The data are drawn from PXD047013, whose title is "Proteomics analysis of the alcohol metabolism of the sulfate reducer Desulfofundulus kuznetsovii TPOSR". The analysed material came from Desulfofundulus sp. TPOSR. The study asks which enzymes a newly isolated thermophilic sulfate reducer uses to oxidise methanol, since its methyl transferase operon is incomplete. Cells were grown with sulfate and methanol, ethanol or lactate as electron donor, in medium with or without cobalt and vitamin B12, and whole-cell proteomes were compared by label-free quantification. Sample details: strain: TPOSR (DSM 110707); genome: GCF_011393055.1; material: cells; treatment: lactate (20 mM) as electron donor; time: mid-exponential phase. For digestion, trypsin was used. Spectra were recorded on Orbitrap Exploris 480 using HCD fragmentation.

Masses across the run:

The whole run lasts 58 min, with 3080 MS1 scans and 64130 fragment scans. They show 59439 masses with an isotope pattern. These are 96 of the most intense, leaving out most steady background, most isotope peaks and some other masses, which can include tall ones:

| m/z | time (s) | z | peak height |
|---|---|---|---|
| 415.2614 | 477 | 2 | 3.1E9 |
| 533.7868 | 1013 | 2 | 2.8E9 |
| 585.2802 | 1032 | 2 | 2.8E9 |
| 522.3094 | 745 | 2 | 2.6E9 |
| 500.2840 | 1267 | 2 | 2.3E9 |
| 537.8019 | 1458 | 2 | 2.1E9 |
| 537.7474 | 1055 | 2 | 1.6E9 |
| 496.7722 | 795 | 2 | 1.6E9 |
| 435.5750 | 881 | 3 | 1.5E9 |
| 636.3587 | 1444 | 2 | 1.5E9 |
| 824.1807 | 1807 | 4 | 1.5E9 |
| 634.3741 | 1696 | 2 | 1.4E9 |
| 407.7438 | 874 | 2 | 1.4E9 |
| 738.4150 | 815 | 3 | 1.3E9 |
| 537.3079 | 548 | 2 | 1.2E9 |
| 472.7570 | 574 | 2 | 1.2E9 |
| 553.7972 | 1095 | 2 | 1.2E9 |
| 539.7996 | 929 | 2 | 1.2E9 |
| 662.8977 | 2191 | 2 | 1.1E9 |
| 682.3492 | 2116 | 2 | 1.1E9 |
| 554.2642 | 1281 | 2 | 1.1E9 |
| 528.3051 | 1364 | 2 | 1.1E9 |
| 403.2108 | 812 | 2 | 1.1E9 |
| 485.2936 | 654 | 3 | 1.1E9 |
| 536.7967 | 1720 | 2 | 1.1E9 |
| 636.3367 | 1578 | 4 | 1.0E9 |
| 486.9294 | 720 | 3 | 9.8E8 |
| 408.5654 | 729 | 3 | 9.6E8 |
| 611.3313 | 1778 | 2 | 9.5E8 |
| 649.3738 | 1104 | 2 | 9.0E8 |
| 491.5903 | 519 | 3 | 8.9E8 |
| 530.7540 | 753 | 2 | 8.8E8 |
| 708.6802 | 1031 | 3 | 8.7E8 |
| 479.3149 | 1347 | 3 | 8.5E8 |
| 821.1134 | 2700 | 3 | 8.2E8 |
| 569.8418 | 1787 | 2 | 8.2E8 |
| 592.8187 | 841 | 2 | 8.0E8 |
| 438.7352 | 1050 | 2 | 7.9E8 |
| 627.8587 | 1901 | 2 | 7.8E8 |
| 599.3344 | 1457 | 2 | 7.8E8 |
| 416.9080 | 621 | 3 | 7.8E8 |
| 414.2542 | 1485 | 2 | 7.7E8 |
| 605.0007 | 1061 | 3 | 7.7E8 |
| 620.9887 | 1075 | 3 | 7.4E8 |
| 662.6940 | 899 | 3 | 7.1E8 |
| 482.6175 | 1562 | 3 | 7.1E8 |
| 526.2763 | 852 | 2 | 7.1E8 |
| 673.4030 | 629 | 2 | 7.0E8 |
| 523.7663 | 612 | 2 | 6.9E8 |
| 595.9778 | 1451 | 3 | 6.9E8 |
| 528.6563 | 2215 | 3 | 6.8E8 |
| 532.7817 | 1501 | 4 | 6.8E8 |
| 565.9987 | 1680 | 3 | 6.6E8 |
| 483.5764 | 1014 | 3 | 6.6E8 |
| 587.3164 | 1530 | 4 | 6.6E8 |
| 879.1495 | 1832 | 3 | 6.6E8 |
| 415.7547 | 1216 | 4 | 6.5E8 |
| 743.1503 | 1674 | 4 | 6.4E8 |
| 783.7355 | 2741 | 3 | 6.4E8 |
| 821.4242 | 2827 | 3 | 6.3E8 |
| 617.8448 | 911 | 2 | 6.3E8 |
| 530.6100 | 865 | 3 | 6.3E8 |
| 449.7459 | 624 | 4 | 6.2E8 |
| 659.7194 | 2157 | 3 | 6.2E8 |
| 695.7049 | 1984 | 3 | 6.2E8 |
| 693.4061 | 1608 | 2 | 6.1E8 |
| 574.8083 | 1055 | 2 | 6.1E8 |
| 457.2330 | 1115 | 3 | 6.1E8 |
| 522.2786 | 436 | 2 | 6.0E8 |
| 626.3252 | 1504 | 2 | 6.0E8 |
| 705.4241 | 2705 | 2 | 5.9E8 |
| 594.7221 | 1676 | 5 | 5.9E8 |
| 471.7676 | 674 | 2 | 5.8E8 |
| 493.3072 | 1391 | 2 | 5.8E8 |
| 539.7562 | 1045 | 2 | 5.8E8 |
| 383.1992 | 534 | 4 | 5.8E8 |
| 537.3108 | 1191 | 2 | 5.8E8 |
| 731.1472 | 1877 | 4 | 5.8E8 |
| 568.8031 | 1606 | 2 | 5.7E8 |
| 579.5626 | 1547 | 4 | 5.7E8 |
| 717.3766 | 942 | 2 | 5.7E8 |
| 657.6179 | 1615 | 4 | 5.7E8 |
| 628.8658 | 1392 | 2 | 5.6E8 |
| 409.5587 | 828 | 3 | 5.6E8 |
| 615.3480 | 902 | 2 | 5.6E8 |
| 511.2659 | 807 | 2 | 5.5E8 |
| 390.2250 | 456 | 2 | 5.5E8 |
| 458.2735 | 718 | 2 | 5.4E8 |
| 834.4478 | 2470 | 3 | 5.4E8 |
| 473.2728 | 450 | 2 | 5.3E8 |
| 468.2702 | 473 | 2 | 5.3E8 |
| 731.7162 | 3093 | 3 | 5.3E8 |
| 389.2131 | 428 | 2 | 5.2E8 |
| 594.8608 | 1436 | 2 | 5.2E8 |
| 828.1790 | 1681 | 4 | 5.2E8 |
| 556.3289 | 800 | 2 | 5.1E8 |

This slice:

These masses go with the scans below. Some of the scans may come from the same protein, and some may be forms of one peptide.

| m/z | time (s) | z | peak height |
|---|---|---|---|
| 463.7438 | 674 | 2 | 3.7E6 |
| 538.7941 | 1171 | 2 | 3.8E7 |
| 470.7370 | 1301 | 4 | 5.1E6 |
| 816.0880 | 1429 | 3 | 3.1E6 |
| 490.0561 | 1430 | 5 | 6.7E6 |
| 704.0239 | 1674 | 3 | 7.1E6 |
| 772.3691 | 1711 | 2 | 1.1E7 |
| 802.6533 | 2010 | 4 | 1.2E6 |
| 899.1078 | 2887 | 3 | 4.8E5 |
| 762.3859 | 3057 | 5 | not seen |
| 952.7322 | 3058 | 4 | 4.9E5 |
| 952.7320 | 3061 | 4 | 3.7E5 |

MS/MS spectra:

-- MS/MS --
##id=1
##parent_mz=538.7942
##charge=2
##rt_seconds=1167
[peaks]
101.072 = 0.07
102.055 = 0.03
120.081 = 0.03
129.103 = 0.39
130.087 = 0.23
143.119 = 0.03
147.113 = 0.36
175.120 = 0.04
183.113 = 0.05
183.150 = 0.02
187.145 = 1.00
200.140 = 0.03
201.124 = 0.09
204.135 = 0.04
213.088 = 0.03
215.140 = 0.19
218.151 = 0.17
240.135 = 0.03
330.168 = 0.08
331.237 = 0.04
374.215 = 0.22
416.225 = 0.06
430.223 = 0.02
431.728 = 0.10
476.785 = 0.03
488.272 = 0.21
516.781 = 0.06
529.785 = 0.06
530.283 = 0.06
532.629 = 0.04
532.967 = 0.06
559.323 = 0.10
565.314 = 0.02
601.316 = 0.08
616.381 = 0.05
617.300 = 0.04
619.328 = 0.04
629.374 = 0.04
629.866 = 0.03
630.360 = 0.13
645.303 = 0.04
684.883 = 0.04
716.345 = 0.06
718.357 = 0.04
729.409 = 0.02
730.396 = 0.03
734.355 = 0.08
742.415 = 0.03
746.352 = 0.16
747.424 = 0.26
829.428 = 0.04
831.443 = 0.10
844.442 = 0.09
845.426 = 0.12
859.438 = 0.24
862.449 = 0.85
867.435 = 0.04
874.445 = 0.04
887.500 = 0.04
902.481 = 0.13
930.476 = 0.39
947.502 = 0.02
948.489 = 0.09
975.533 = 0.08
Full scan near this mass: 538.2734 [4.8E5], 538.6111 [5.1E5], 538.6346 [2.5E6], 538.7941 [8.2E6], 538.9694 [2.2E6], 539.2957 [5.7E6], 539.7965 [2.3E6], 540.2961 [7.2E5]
Fragment matches: 147.113: y1+ +K, 218.151: y2+ +A, 331.237: y3+ +L, 616.381: y5+ +RE, 747.424: y6+ +M, 374.215: y6++, 862.449: y7+ +D, 431.728: y7++, 975.533: y8+ +L, 488.272: y8++, 215.140: b2+ +TL, 330.168: b3+ +D, 746.352: b6+ +MRE, 859.438: b7+ +L, 430.223: b7++, 930.476: b8+ +A, 129.103: y1-H2O+, 130.087: y1-NH3+, 200.140: y2-H2O+, 201.124: y2-NH3+, 729.409: y6-H2O+, 730.396: y6-NH3+, 844.442: y7-H2O+, 845.426: y7-NH3+, 187.145: a2+, 718.357: a6+, 831.443: a7+, 902.481: a8+, 529.785: p-H2O++, 530.283: p-NH3++, 102.055: imm(E)
Leading candidate: TLDMRELAK
How sure: very high
Lower-ranked matches: n/a
From: 3-isopropylmalate dehydratase small subunit (leuD, A0A1M6IT39, Desulfofundulus thermosubterraneus)

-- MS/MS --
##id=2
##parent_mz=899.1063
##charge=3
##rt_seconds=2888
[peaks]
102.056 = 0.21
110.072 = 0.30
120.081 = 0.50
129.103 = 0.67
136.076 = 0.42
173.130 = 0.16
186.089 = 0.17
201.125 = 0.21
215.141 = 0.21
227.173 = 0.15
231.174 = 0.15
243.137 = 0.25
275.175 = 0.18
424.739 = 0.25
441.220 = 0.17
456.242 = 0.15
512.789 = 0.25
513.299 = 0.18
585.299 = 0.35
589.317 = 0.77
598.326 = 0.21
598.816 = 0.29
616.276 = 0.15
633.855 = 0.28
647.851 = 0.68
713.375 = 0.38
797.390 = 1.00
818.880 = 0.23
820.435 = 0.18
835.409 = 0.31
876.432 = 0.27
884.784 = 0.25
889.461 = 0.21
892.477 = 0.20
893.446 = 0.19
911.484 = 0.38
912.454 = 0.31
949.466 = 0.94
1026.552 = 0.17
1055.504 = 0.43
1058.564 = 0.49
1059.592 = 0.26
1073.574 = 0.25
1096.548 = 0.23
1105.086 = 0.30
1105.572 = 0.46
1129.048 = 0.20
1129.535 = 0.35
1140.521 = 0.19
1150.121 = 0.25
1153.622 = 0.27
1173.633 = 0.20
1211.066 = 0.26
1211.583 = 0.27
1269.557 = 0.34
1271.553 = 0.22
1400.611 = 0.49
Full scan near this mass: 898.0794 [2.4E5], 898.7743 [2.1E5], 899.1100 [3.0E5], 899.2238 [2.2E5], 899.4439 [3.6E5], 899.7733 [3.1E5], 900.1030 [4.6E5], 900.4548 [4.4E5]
Fragment matches: 275.175: y2+ +QK, 585.299: y4+ +FY, 797.390: y6+ +PD, 1140.521: y9+ +DLD, 1269.557: y10+ +E, 1400.611: y11+ +M, 818.880: y13++ +HV, 215.141: b2+ +TL, 1058.564: b9+, 598.326: b10++ +H, 647.851: b11++ +V, 713.375: b12++ +M, 835.409: b14++ +ED, 949.466: b16++ +LD, 1055.504: b18++ +PD, 1129.048: b19++ +F, 129.103: y1-H2O+, 912.454: b8-H2O+, 589.317: b10-H2O++, 243.137: internal EL, 102.056: imm(E), 110.072: imm(H), 120.081: imm(F), 136.076: imm(Y)
Leading candidate: TLDMRELAKHVMEDLDPDFYQK selected as M+1
How sure: very high
Lower-ranked matches: n/a
From: 3-isopropylmalate dehydratase small subunit (leuD, A0A1M6IT39, Desulfofundulus thermosubterraneus)

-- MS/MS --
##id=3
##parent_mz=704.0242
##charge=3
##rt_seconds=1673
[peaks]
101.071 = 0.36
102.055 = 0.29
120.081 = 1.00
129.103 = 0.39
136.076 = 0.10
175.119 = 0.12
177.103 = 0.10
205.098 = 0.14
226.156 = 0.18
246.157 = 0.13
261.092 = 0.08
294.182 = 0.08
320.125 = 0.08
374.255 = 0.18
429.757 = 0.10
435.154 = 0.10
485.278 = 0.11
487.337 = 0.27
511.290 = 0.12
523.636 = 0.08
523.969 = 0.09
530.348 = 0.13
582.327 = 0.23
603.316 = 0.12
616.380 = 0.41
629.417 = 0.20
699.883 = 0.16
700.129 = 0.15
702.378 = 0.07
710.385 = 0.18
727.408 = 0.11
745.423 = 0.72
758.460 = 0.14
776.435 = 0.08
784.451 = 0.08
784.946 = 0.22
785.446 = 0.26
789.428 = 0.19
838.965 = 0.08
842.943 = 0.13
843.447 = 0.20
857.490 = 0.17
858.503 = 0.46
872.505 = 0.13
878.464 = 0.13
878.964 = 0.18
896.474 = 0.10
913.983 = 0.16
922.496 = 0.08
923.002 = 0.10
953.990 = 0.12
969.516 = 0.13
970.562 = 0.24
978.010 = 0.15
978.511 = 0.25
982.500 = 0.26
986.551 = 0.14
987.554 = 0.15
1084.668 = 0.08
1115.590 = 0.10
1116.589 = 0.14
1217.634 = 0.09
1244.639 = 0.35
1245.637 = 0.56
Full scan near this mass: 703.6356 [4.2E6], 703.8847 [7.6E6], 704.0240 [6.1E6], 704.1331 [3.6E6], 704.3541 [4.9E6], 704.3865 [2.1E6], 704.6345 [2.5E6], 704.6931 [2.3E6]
Fragment matches: 294.182: y2+ +FK, 857.490: y7+, 205.098: b2+ +FG, 320.125: b3+ +D, 435.154: b4+ +D, 129.103: y1-H2O+, 177.103: a2+, 120.081: imm(F), 136.076: imm(Y)
Leading candidate: FGDDVNTDYIISGKYKFK
How sure: high
Lower-ranked matches: n/a
From: 3-isopropylmalate dehydratase small subunit (leuD, A0A1M6IT39, Desulfofundulus thermosubterraneus)

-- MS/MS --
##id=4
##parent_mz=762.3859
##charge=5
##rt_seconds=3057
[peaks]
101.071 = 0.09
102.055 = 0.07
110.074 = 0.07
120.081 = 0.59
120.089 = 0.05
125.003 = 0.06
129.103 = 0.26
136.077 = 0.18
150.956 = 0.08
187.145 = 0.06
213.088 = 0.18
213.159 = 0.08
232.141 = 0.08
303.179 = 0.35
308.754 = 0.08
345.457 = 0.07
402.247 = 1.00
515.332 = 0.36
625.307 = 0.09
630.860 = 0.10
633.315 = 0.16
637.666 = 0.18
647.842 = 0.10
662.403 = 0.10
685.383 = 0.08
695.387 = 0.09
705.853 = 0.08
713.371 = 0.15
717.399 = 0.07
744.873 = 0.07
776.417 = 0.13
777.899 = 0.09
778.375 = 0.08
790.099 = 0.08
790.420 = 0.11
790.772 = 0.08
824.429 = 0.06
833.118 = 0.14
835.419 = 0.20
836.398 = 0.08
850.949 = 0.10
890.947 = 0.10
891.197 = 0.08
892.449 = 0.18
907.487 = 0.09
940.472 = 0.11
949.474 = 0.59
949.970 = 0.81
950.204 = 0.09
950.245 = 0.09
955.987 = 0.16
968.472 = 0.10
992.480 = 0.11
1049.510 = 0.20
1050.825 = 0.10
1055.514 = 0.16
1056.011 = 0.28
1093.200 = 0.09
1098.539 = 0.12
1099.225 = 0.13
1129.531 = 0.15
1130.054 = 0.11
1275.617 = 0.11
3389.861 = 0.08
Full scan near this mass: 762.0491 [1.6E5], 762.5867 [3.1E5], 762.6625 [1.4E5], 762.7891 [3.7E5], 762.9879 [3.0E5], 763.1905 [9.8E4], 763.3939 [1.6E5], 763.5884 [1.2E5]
Fragment matches: 232.141: y2+ +GR, 303.179: y3+ +A, 402.247: y4+ +V, 515.332: y5+ +I, 662.403: y6+ +F, 630.860: y12++, 776.417: y14++ +YQ, 907.487: y16++ +DF, 955.987: y17++ +P, 637.666: y17+++, 647.842: b11++, 713.371: b12++ +M, 777.899: b13++ +E, 835.419: b14++ +D, 949.474: b16++ +LD, 633.315: b16+++, 1055.514: b18++ +PD, 968.472: b24+++, 1049.510: b27+++ +AGD, 1098.539: b28+++ +F, 940.472: b16-H2O++, 187.145: a2+, 213.088: internal DP, 213.159: internal IV, 101.071: imm(Q), 102.055: imm(E), 110.074: imm(H), 120.081: imm(F), 136.077: imm(Y), 949.970: b16++ isotope, 1056.011: b18++ isotope
Leading candidate: TLDMRELAKHVMEDLDPDFYQKINAGDFIVAGR
How sure: high
Lower-ranked matches: n/a
From: 3-isopropylmalate dehydratase small subunit (leuD, A0A1M6IT39, Desulfofundulus thermosubterraneus)

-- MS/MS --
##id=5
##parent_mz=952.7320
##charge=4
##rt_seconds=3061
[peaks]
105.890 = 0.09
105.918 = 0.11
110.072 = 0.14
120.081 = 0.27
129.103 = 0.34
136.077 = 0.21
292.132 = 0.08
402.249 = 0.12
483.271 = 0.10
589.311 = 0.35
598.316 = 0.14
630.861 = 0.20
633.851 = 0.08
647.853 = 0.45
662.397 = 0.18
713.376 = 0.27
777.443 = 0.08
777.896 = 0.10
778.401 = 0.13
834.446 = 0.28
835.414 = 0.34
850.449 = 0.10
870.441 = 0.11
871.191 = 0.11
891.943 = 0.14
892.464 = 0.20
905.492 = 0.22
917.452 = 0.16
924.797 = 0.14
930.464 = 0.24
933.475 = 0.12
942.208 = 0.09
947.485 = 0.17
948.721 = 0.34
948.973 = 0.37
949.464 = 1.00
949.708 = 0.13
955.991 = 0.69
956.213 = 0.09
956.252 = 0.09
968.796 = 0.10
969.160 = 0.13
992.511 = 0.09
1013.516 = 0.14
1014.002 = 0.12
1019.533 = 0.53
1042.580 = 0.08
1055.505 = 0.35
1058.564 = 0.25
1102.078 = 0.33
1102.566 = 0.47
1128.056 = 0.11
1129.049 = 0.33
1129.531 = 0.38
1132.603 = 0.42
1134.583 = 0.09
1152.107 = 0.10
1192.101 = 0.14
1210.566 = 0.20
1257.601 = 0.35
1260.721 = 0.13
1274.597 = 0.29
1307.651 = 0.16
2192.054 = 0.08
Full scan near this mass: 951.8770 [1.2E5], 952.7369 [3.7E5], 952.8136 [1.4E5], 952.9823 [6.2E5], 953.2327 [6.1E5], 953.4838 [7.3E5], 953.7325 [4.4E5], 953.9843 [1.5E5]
The same neutral mass as scan 4, at another charge and at about the same time. Shared peaks include that scan's b13++, b14++, b16++, b18++, y4+, y6+, y12++ and y17++.
Fragment matches: 402.249: y4+, 662.397: y6+ +FI, 834.446: y8+ +GD, 905.492: y9+ +A, 1019.533: y10+ +N, 1132.603: y11+ +I, 1260.721: y12+ +K, 630.861: y12++, 955.991: y17++, 1013.516: y18++ +D, 1192.101: y21++ +EDL, 1257.601: y22++ +M, 917.452: y24+++ +HV, 870.441: y30++++, 930.464: b8+, 1058.564: b9+ +K, 598.316: b10++ +H, 647.853: b11++ +V, 713.376: b12++ +M, 777.896: b13++ +E, 835.414: b14++ +D, 891.943: b15++ +L, 949.464: b16++ +D, 1055.505: b18++ +PD, 1129.049: b19++ +F, 1210.566: b20++ +Y, 1274.597: b21++ +Q, 947.485: y17-NH3++, 589.311: b10-H2O++, 292.132: internal YQ, 110.072: imm(H), 120.081: imm(F), 136.077: imm(Y), 778.401: b13++ isotope
Leading candidate: TLDMRELAKHVMEDLDPDFYQKINAGDFIVAGR
How sure: very high
Lower-ranked matches: n/a
From: 3-isopropylmalate dehydratase small subunit (leuD, A0A1M6IT39, Desulfofundulus thermosubterraneus)

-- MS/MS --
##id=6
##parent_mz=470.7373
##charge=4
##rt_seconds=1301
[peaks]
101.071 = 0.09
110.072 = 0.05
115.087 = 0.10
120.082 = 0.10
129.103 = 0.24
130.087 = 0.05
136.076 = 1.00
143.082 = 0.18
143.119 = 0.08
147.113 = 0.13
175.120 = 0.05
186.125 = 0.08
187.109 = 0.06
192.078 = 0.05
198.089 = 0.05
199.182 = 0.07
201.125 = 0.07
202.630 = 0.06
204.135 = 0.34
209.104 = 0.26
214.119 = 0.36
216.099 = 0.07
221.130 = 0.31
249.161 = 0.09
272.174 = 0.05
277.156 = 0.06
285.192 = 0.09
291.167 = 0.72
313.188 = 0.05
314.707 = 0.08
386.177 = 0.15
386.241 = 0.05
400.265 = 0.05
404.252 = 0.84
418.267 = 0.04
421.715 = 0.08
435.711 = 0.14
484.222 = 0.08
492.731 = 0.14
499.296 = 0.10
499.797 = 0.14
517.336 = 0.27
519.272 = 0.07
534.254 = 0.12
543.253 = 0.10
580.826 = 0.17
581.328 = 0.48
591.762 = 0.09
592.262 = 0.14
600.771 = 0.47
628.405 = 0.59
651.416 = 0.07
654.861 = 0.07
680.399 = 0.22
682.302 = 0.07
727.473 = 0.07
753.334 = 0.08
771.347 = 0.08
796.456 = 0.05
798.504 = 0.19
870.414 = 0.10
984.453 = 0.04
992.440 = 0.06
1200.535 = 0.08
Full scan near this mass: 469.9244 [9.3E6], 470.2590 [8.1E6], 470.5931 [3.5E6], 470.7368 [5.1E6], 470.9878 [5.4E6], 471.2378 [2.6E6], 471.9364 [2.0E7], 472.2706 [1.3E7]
Fragment matches: 147.113: y1+ +K, 204.135: y2+ +G, 291.167: y3+ +S, 404.252: y4+ +I, 202.630: y4++, 517.336: y5+ +I, 680.399: y6+ +Y, 209.104: b2+ +AH, 771.347: b7+, 386.177: b7++, 870.414: b8+ +V, 435.711: b8++, 984.453: b9+ +N, 492.731: b9++, 543.253: b10++ +T, 1200.535: b11+ +D, 600.771: b11++, 682.302: b12++ +Y, 129.103: y1-H2O+, 130.087: y1-NH3+, 186.125: y2-H2O+, 187.109: y2-NH3+, 386.241: y4-H2O+, 753.334: b7-H2O+, 484.222: b9-NH3++, 534.254: b10-H2O++, 591.762: b11-H2O++, 592.262: b11-NH3++, 198.089: internal NT-H2O, 201.125: internal IS, 214.119: internal VN, 216.099: internal NT, 249.161: internal YI-CO, 277.156: internal YI, 110.072: imm(H), 120.082: imm(F), 136.076: imm(Y)
Leading candidate: AHKFGDDVNTDYIISGK
How sure: very high
Lower-ranked matches: n/a
From: 3-isopropylmalate dehydratase small subunit (leuD, A0A1M6IT39, Desulfofundulus thermosubterraneus)

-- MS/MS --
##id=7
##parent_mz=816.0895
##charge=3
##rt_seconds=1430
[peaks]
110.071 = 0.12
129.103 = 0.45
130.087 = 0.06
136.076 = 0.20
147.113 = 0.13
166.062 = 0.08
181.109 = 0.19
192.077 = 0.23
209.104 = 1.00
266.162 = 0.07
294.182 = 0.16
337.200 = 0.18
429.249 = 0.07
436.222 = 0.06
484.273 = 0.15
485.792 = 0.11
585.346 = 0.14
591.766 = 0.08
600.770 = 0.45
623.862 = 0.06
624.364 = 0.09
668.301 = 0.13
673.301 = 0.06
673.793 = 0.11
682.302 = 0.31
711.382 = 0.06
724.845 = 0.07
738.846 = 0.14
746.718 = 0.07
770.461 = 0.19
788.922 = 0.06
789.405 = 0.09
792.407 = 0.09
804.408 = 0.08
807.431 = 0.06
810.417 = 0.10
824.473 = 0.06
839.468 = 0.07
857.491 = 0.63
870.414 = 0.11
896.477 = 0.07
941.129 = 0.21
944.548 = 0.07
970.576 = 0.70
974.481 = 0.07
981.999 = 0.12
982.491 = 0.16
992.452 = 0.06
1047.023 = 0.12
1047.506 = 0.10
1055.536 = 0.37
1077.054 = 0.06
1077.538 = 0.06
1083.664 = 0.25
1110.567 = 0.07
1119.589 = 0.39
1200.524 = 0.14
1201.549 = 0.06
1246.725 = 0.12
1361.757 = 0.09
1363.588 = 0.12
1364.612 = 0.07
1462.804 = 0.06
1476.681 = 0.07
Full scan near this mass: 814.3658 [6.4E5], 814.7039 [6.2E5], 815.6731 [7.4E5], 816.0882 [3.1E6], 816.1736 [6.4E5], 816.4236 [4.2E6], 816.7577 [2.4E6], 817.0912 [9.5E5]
Relative to scan 6, the neutral mass is about 566.33 Da heavier. The peaks in common include scan 6's b2+, b8+, b11+, b11++, b12++ and y1+. Moved by the same mass, divided by the ion's charge: that scan's y2+ to 770.461 (y6+ here), y3+ to 857.491 (y7+ here), y4+ to 970.576 (y8+ here), y4++ to 485.792 (y8++ here), y5+ to 1083.664 (y9+ here).
Fragment matches: 147.113: y1+ +K, 294.182: y2+ +F, 585.346: y4+ +YK, 770.461: y6+ +GK, 857.491: y7+ +S, 429.249: y7++, 970.576: y8+ +I, 485.792: y8++, 1083.664: y9+ +I, 1246.725: y10+ +Y, 623.862: y10++, 1361.757: y11+ +D, 1462.804: y12+ +T, 788.922: y13++ +N, 981.999: y17++, 1055.536: y18++ +F, 1119.589: y19++ +K, 746.718: y19+++, 792.407: y20+++ +H, 209.104: b2+ +AH, 337.200: b3+ +K, 484.273: b4+ +F, 870.414: b8+, 1200.524: b11+ +NTD, 600.770: b11++, 1363.588: b12+ +Y, 682.302: b12++, 1476.681: b13+ +I, 738.846: b13++, 129.103: y1-H2O+, 130.087: y1-NH3+, 1047.023: y18-NH3++, 1110.567: y19-H2O++, 591.766: b11-H2O++, 673.301: b12-H2O++, 673.793: b12-NH3++, 181.109: a2+, 810.417: p-NH3+++, 266.162: internal HK, 436.222: internal SGKY, 110.071: imm(H), 136.076: imm(Y), 624.364: y10++ isotope
Leading candidate: AHKFGDDVNTDYIISGKYKFK
How sure: very high
Lower-ranked matches: n/a
From: 3-isopropylmalate dehydratase small subunit (leuD, A0A1M6IT39, Desulfofundulus thermosubterraneus)

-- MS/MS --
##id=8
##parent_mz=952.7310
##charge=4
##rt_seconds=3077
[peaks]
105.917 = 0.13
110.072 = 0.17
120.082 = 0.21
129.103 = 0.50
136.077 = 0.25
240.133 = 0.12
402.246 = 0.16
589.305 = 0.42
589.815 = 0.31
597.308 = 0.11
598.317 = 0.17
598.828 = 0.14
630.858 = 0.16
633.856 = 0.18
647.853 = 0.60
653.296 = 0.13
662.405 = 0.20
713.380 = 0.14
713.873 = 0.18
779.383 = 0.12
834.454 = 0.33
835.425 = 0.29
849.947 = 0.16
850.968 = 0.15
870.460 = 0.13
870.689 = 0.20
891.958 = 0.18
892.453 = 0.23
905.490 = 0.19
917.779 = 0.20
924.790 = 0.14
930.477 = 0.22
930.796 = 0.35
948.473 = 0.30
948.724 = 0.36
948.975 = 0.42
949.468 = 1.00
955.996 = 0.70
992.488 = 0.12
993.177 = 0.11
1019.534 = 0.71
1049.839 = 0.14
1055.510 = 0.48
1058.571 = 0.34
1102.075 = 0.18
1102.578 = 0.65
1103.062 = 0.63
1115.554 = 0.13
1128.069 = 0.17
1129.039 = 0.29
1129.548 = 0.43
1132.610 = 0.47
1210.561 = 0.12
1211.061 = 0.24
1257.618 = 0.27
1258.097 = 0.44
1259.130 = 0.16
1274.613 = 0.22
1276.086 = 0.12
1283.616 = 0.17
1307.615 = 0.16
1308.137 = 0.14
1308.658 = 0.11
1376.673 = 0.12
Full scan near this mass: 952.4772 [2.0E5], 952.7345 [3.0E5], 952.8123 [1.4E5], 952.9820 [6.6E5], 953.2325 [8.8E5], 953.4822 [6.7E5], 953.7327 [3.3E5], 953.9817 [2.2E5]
The same neutral mass as scan 4, in a different charge state and at about the same time. The peaks in common include that scan's b12++, b14++, b16++, b18++, y4+, y6+, y12++ and y17++.
Fragment matches: 402.246: y4+, 662.405: y6+ +FI, 834.454: y8+ +GD, 905.490: y9+ +A, 1019.534: y10+ +N, 1132.610: y11+ +I, 630.858: y12++ +K, 849.947: y15++ +FYQ, 955.996: y17++ +PD, 1257.618: y22++, 930.477: b8+, 1058.571: b9+ +K, 598.317: b10++ +H, 647.853: b11++ +V, 713.380: b12++ +M, 835.425: b14++ +ED, 891.958: b15++ +L, 949.468: b16++ +D, 1055.510: b18++ +PD, 1129.039: b19++ +F, 1210.561: b20++ +Y, 1274.613: b21++ +Q, 589.305: b10-H2O++, 589.815: b10-NH3++, 948.473: p-NH3++++, 110.072: imm(H), 120.082: imm(F), 136.077: imm(Y), 892.453: b15++ isotope, 948.724: p-NH3++++ isotope, 948.975: p-NH3++++ 2nd isotope, 1129.548: b19++ isotope, 1211.061: b20++ isotope
Leading candidate: TLDMRELAKHVMEDLDPDFYQKINAGDFIVAGR
How sure: very high
Lower-ranked matches: n/a
From: 3-isopropylmalate dehydratase small subunit (leuD, A0A1M6IT39, Desulfofundulus thermosubterraneus)

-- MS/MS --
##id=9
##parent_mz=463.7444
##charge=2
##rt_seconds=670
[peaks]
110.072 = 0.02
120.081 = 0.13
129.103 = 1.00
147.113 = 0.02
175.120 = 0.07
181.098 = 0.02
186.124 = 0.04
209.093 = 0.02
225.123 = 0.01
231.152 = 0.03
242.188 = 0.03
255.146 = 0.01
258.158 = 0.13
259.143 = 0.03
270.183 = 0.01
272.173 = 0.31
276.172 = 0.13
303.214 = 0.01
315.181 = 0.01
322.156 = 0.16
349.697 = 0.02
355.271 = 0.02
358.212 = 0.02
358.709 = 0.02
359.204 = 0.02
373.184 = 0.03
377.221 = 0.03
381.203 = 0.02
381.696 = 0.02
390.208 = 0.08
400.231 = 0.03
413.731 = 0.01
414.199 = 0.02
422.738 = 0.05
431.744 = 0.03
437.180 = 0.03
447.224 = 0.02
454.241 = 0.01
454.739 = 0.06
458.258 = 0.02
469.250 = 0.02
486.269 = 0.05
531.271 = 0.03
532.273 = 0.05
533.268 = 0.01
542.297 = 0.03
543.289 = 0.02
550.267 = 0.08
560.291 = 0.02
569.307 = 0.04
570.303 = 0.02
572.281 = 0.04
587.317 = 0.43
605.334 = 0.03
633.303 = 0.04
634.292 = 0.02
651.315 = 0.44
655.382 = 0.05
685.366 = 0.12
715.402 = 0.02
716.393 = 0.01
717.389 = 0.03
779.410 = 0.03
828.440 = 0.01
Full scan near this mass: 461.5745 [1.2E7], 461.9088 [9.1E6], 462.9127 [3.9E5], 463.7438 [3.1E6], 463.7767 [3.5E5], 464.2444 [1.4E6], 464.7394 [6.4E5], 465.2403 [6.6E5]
Fragment matches: 175.120: y1+ +R, 322.156: y2+ +M[+15.9949], 437.180: y3+ +D, 550.267: y4+ +L, 651.315: y5+ +T, 779.410: y6+ +K, 390.208: y6++, 276.172: b2+ +FK, 377.221: b3+ +T, 605.334: b5+ +LD, 373.184: y3-CH4SO+, 486.269: y4-CH4SO+, 633.303: y5-H2O+, 634.292: y5-NH3+, 358.212: y6-CH4SO++, 381.203: y6-H2O++, 381.696: y6-NH3++, 258.158: b2-H2O+, 259.143: b2-NH3+, 587.317: b5-H2O+, 431.744: p-CH4SO++, 454.739: p-H2O++, 120.081: imm(F)
Leading candidate: FKTLDM[+15.9949]R
How sure: very high
Lower-ranked matches: n/a
From: 3-isopropylmalate dehydratase small subunit (leuD, A0A1M6IT39, Desulfofundulus thermosubterraneus)

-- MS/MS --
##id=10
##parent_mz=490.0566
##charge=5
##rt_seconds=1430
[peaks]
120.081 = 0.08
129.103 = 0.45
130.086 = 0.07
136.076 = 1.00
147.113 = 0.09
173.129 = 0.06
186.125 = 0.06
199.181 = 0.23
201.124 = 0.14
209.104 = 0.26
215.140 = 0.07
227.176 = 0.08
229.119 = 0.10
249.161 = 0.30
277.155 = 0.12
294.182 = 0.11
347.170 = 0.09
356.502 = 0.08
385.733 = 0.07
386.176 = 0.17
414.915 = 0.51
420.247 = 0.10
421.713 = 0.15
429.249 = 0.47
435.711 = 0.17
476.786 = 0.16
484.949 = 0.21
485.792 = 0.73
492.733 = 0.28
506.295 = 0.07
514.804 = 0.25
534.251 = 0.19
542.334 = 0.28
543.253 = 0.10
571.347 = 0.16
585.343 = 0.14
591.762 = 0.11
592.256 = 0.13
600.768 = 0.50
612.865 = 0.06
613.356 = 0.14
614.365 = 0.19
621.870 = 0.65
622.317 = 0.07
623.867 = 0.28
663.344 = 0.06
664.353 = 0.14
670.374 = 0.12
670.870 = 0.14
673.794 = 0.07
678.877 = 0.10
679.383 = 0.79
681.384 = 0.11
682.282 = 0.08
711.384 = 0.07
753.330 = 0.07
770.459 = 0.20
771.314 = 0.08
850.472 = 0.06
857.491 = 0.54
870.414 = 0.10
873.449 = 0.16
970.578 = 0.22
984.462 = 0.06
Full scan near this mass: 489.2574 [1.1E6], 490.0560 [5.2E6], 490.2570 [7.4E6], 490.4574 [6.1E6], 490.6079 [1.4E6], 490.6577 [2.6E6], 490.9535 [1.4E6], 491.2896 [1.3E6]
The same neutral mass as scan 7, at another charge and at about the same time. Recurring here: that scan's y2+, y4+, y6+, y7+, y7++, y8+, y8++ and y10++.
Fragment matches: 147.113: y1+ +K, 294.182: y2+ +F, 585.343: y4+ +YK, 770.459: y6+ +GK, 385.733: y6++, 857.491: y7+ +S, 429.249: y7++, 970.578: y8+ +I, 485.792: y8++, 542.334: y9++ +I, 623.867: y10++ +Y, 681.384: y11++ +D, 209.104: b2+ +AH, 386.176: b7++, 870.414: b8+ +V, 435.711: b8++, 984.462: b9+ +N, 492.733: b9++, 543.253: b10++ +T, 600.768: b11++ +D, 129.103: y1-H2O+, 130.086: y1-NH3+, 277.155: y2-NH3+, 420.247: y7-H2O++, 476.786: y8-H2O++, 753.330: b7-H2O+, 534.251: b10-H2O++, 591.762: b11-H2O++, 592.256: b11-NH3++, 673.794: b12-NH3++, 173.129: internal IS-CO, 186.125: internal GK, 199.181: internal II-CO, 201.124: internal IS, 227.176: internal II, 120.081: imm(F), 136.076: imm(Y)
Leading candidate: AHKFGDDVNTDYIISGKYKFK
How sure: very high
Lower-ranked matches: n/a
From: 3-isopropylmalate dehydratase small subunit (leuD, A0A1M6IT39, Desulfofundulus thermosubterraneus)

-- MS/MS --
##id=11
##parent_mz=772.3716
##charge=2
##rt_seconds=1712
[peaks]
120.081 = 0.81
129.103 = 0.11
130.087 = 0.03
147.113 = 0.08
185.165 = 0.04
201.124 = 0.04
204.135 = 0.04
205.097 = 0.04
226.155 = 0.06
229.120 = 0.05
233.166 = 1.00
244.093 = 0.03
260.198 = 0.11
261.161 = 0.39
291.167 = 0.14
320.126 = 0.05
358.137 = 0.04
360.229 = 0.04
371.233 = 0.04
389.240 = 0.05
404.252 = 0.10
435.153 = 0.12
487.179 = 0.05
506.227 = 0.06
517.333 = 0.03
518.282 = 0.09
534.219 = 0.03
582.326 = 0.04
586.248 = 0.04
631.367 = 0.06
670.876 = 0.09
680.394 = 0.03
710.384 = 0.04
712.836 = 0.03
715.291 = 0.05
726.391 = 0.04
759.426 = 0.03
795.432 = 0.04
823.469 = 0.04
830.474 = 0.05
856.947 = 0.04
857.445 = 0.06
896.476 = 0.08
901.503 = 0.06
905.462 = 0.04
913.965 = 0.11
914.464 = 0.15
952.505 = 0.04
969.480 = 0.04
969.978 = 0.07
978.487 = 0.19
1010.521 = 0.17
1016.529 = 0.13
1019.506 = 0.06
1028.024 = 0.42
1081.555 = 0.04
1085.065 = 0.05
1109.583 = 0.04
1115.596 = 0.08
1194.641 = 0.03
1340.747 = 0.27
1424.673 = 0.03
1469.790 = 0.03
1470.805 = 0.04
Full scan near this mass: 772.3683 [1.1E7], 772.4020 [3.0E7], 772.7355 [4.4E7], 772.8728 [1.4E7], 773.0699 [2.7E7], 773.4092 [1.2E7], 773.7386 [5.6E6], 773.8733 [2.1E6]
Against scan 6, the neutral mass is about 336.19 Da lighter. Recurring here: scan 6's y1+, y2+, y3+, y4+, y5+ and y6+. Moved by the same mass: that scan's b7+ to 435.153 (b4+ here), b8+ to 534.219 (b5+ here).
Fragment matches: 147.113: y1+ +K, 204.135: y2+ +G, 291.167: y3+ +S, 404.252: y4+ +I, 517.333: y5+ +I, 680.394: y6+ +Y, 795.432: y7+ +D, 896.476: y8+ +T, 1010.521: y9+ +N, 1109.583: y10+ +V, 205.097: b2+ +FG, 320.126: b3+ +D, 435.153: b4+ +D, 534.219: b5+ +V, 129.103: y1-H2O+, 130.087: y1-NH3+, 506.227: a5+, 371.233: internal IISG, 120.081: imm(F)
Leading candidate: FGDDVNTDYIISGK
How sure: very high
Lower-ranked matches: n/a
From: 3-isopropylmalate dehydratase small subunit (leuD, A0A1M6IT39, Desulfofundulus thermosubterraneus)

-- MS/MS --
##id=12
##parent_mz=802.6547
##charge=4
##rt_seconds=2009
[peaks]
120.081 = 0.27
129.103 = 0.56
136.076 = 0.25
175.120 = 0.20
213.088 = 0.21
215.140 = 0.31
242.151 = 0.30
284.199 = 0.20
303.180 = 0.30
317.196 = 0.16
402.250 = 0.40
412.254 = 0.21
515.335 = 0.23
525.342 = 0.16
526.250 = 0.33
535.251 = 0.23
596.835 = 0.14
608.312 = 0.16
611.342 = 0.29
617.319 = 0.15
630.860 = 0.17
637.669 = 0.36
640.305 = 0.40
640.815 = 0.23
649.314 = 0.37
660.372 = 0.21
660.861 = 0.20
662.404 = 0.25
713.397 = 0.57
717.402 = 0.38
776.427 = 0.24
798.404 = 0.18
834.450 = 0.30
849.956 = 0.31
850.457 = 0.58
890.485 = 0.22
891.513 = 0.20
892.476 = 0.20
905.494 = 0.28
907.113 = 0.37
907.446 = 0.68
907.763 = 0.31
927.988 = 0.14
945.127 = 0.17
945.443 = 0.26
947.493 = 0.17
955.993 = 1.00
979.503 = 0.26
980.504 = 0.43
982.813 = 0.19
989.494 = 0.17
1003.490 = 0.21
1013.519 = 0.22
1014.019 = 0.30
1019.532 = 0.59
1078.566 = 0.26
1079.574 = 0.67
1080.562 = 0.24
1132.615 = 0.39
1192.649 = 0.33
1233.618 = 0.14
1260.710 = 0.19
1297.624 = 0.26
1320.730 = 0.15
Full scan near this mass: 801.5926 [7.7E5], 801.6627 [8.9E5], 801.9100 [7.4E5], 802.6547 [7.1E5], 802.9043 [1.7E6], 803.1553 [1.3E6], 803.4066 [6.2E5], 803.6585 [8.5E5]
Compared with scan 4, this peptide measures about 600.30 Da lighter. Shared peaks include that scan's y3+, y4+, y5+, y6+, y12++, y14++, y17++ and y17+++. Moved by the same mass, divided by the ion's charge: scan 4's b16++ to 649.314 (b11++ here).
Fragment matches: 175.120: y1+ +R, 303.180: y3+ +AG, 402.250: y4+ +V, 515.335: y5+ +I, 662.404: y6+ +F, 834.450: y8+ +GD, 905.494: y9+ +A, 1019.532: y10+ +N, 1132.615: y11+ +I, 1260.710: y12+ +K, 630.860: y12++, 776.427: y14++ +YQ, 849.956: y15++ +F, 955.993: y17++ +PD, 637.669: y17+++, 1013.519: y18++ +D, 535.251: b9++, 1297.624: b11+ +LD, 649.314: b11++, 947.493: y17-NH3++, 890.485: b8-CH4SO+, 526.250: b9-H2O++, 1233.618: b11-CH4SO+, 640.305: b11-H2O++, 215.140: a2+, 798.404: p-NH3++++, 213.088: internal DP, 284.199: internal IVA, 120.081: imm(F), 136.076: imm(Y), 850.457: y15++ isotope, 1014.019: y18++ isotope
Leading candidate: ELAKHVM[+15.9949]EDLDPDFYQKINAGDFIVAGR
How sure: very high
Lower-ranked matches: n/a
From: 3-isopropylmalate dehydratase small subunit (leuD, A0A1M6IT39, Desulfofundulus thermosubterraneus)

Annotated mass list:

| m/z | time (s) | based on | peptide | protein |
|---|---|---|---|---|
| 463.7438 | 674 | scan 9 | FKTLDM[+15.9949]R | leuD |
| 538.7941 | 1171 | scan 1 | TLDMRELAK | leuD |
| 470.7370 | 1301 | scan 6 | AHKFGDDVNTDYIISGK | leuD |
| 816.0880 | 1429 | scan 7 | AHKFGDDVNTDYIISGKYKFK | leuD |
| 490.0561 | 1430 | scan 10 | AHKFGDDVNTDYIISGKYKFK | leuD |
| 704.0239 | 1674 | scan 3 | FGDDVNTDYIISGKYKFK | leuD |
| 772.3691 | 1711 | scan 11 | FGDDVNTDYIISGK | leuD |
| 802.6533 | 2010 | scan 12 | ELAKHVM[+15.9949]EDLDPDFYQKINAGDFIVAGR | leuD |
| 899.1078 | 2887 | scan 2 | TLDMRELAKHVMEDLDPDFYQK selected as M+1 | leuD |
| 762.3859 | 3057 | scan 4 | TLDMRELAKHVMEDLDPDFYQKINAGDFIVAGR | leuD |
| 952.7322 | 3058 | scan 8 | TLDMRELAKHVMEDLDPDFYQKINAGDFIVAGR | leuD |
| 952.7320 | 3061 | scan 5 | TLDMRELAKHVMEDLDPDFYQKINAGDFIVAGR | leuD |

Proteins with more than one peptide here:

- Scans 1, 2, 3, 4, 5, 6, 7, 8, 9, 10, 11 and 12: 9 peptides of 3-isopropylmalate dehydratase small subunit (leuD, A0A1M6IT39, Desulfofundulus thermosubterraneus). These scans cover residues 7-60 of its 166 residues.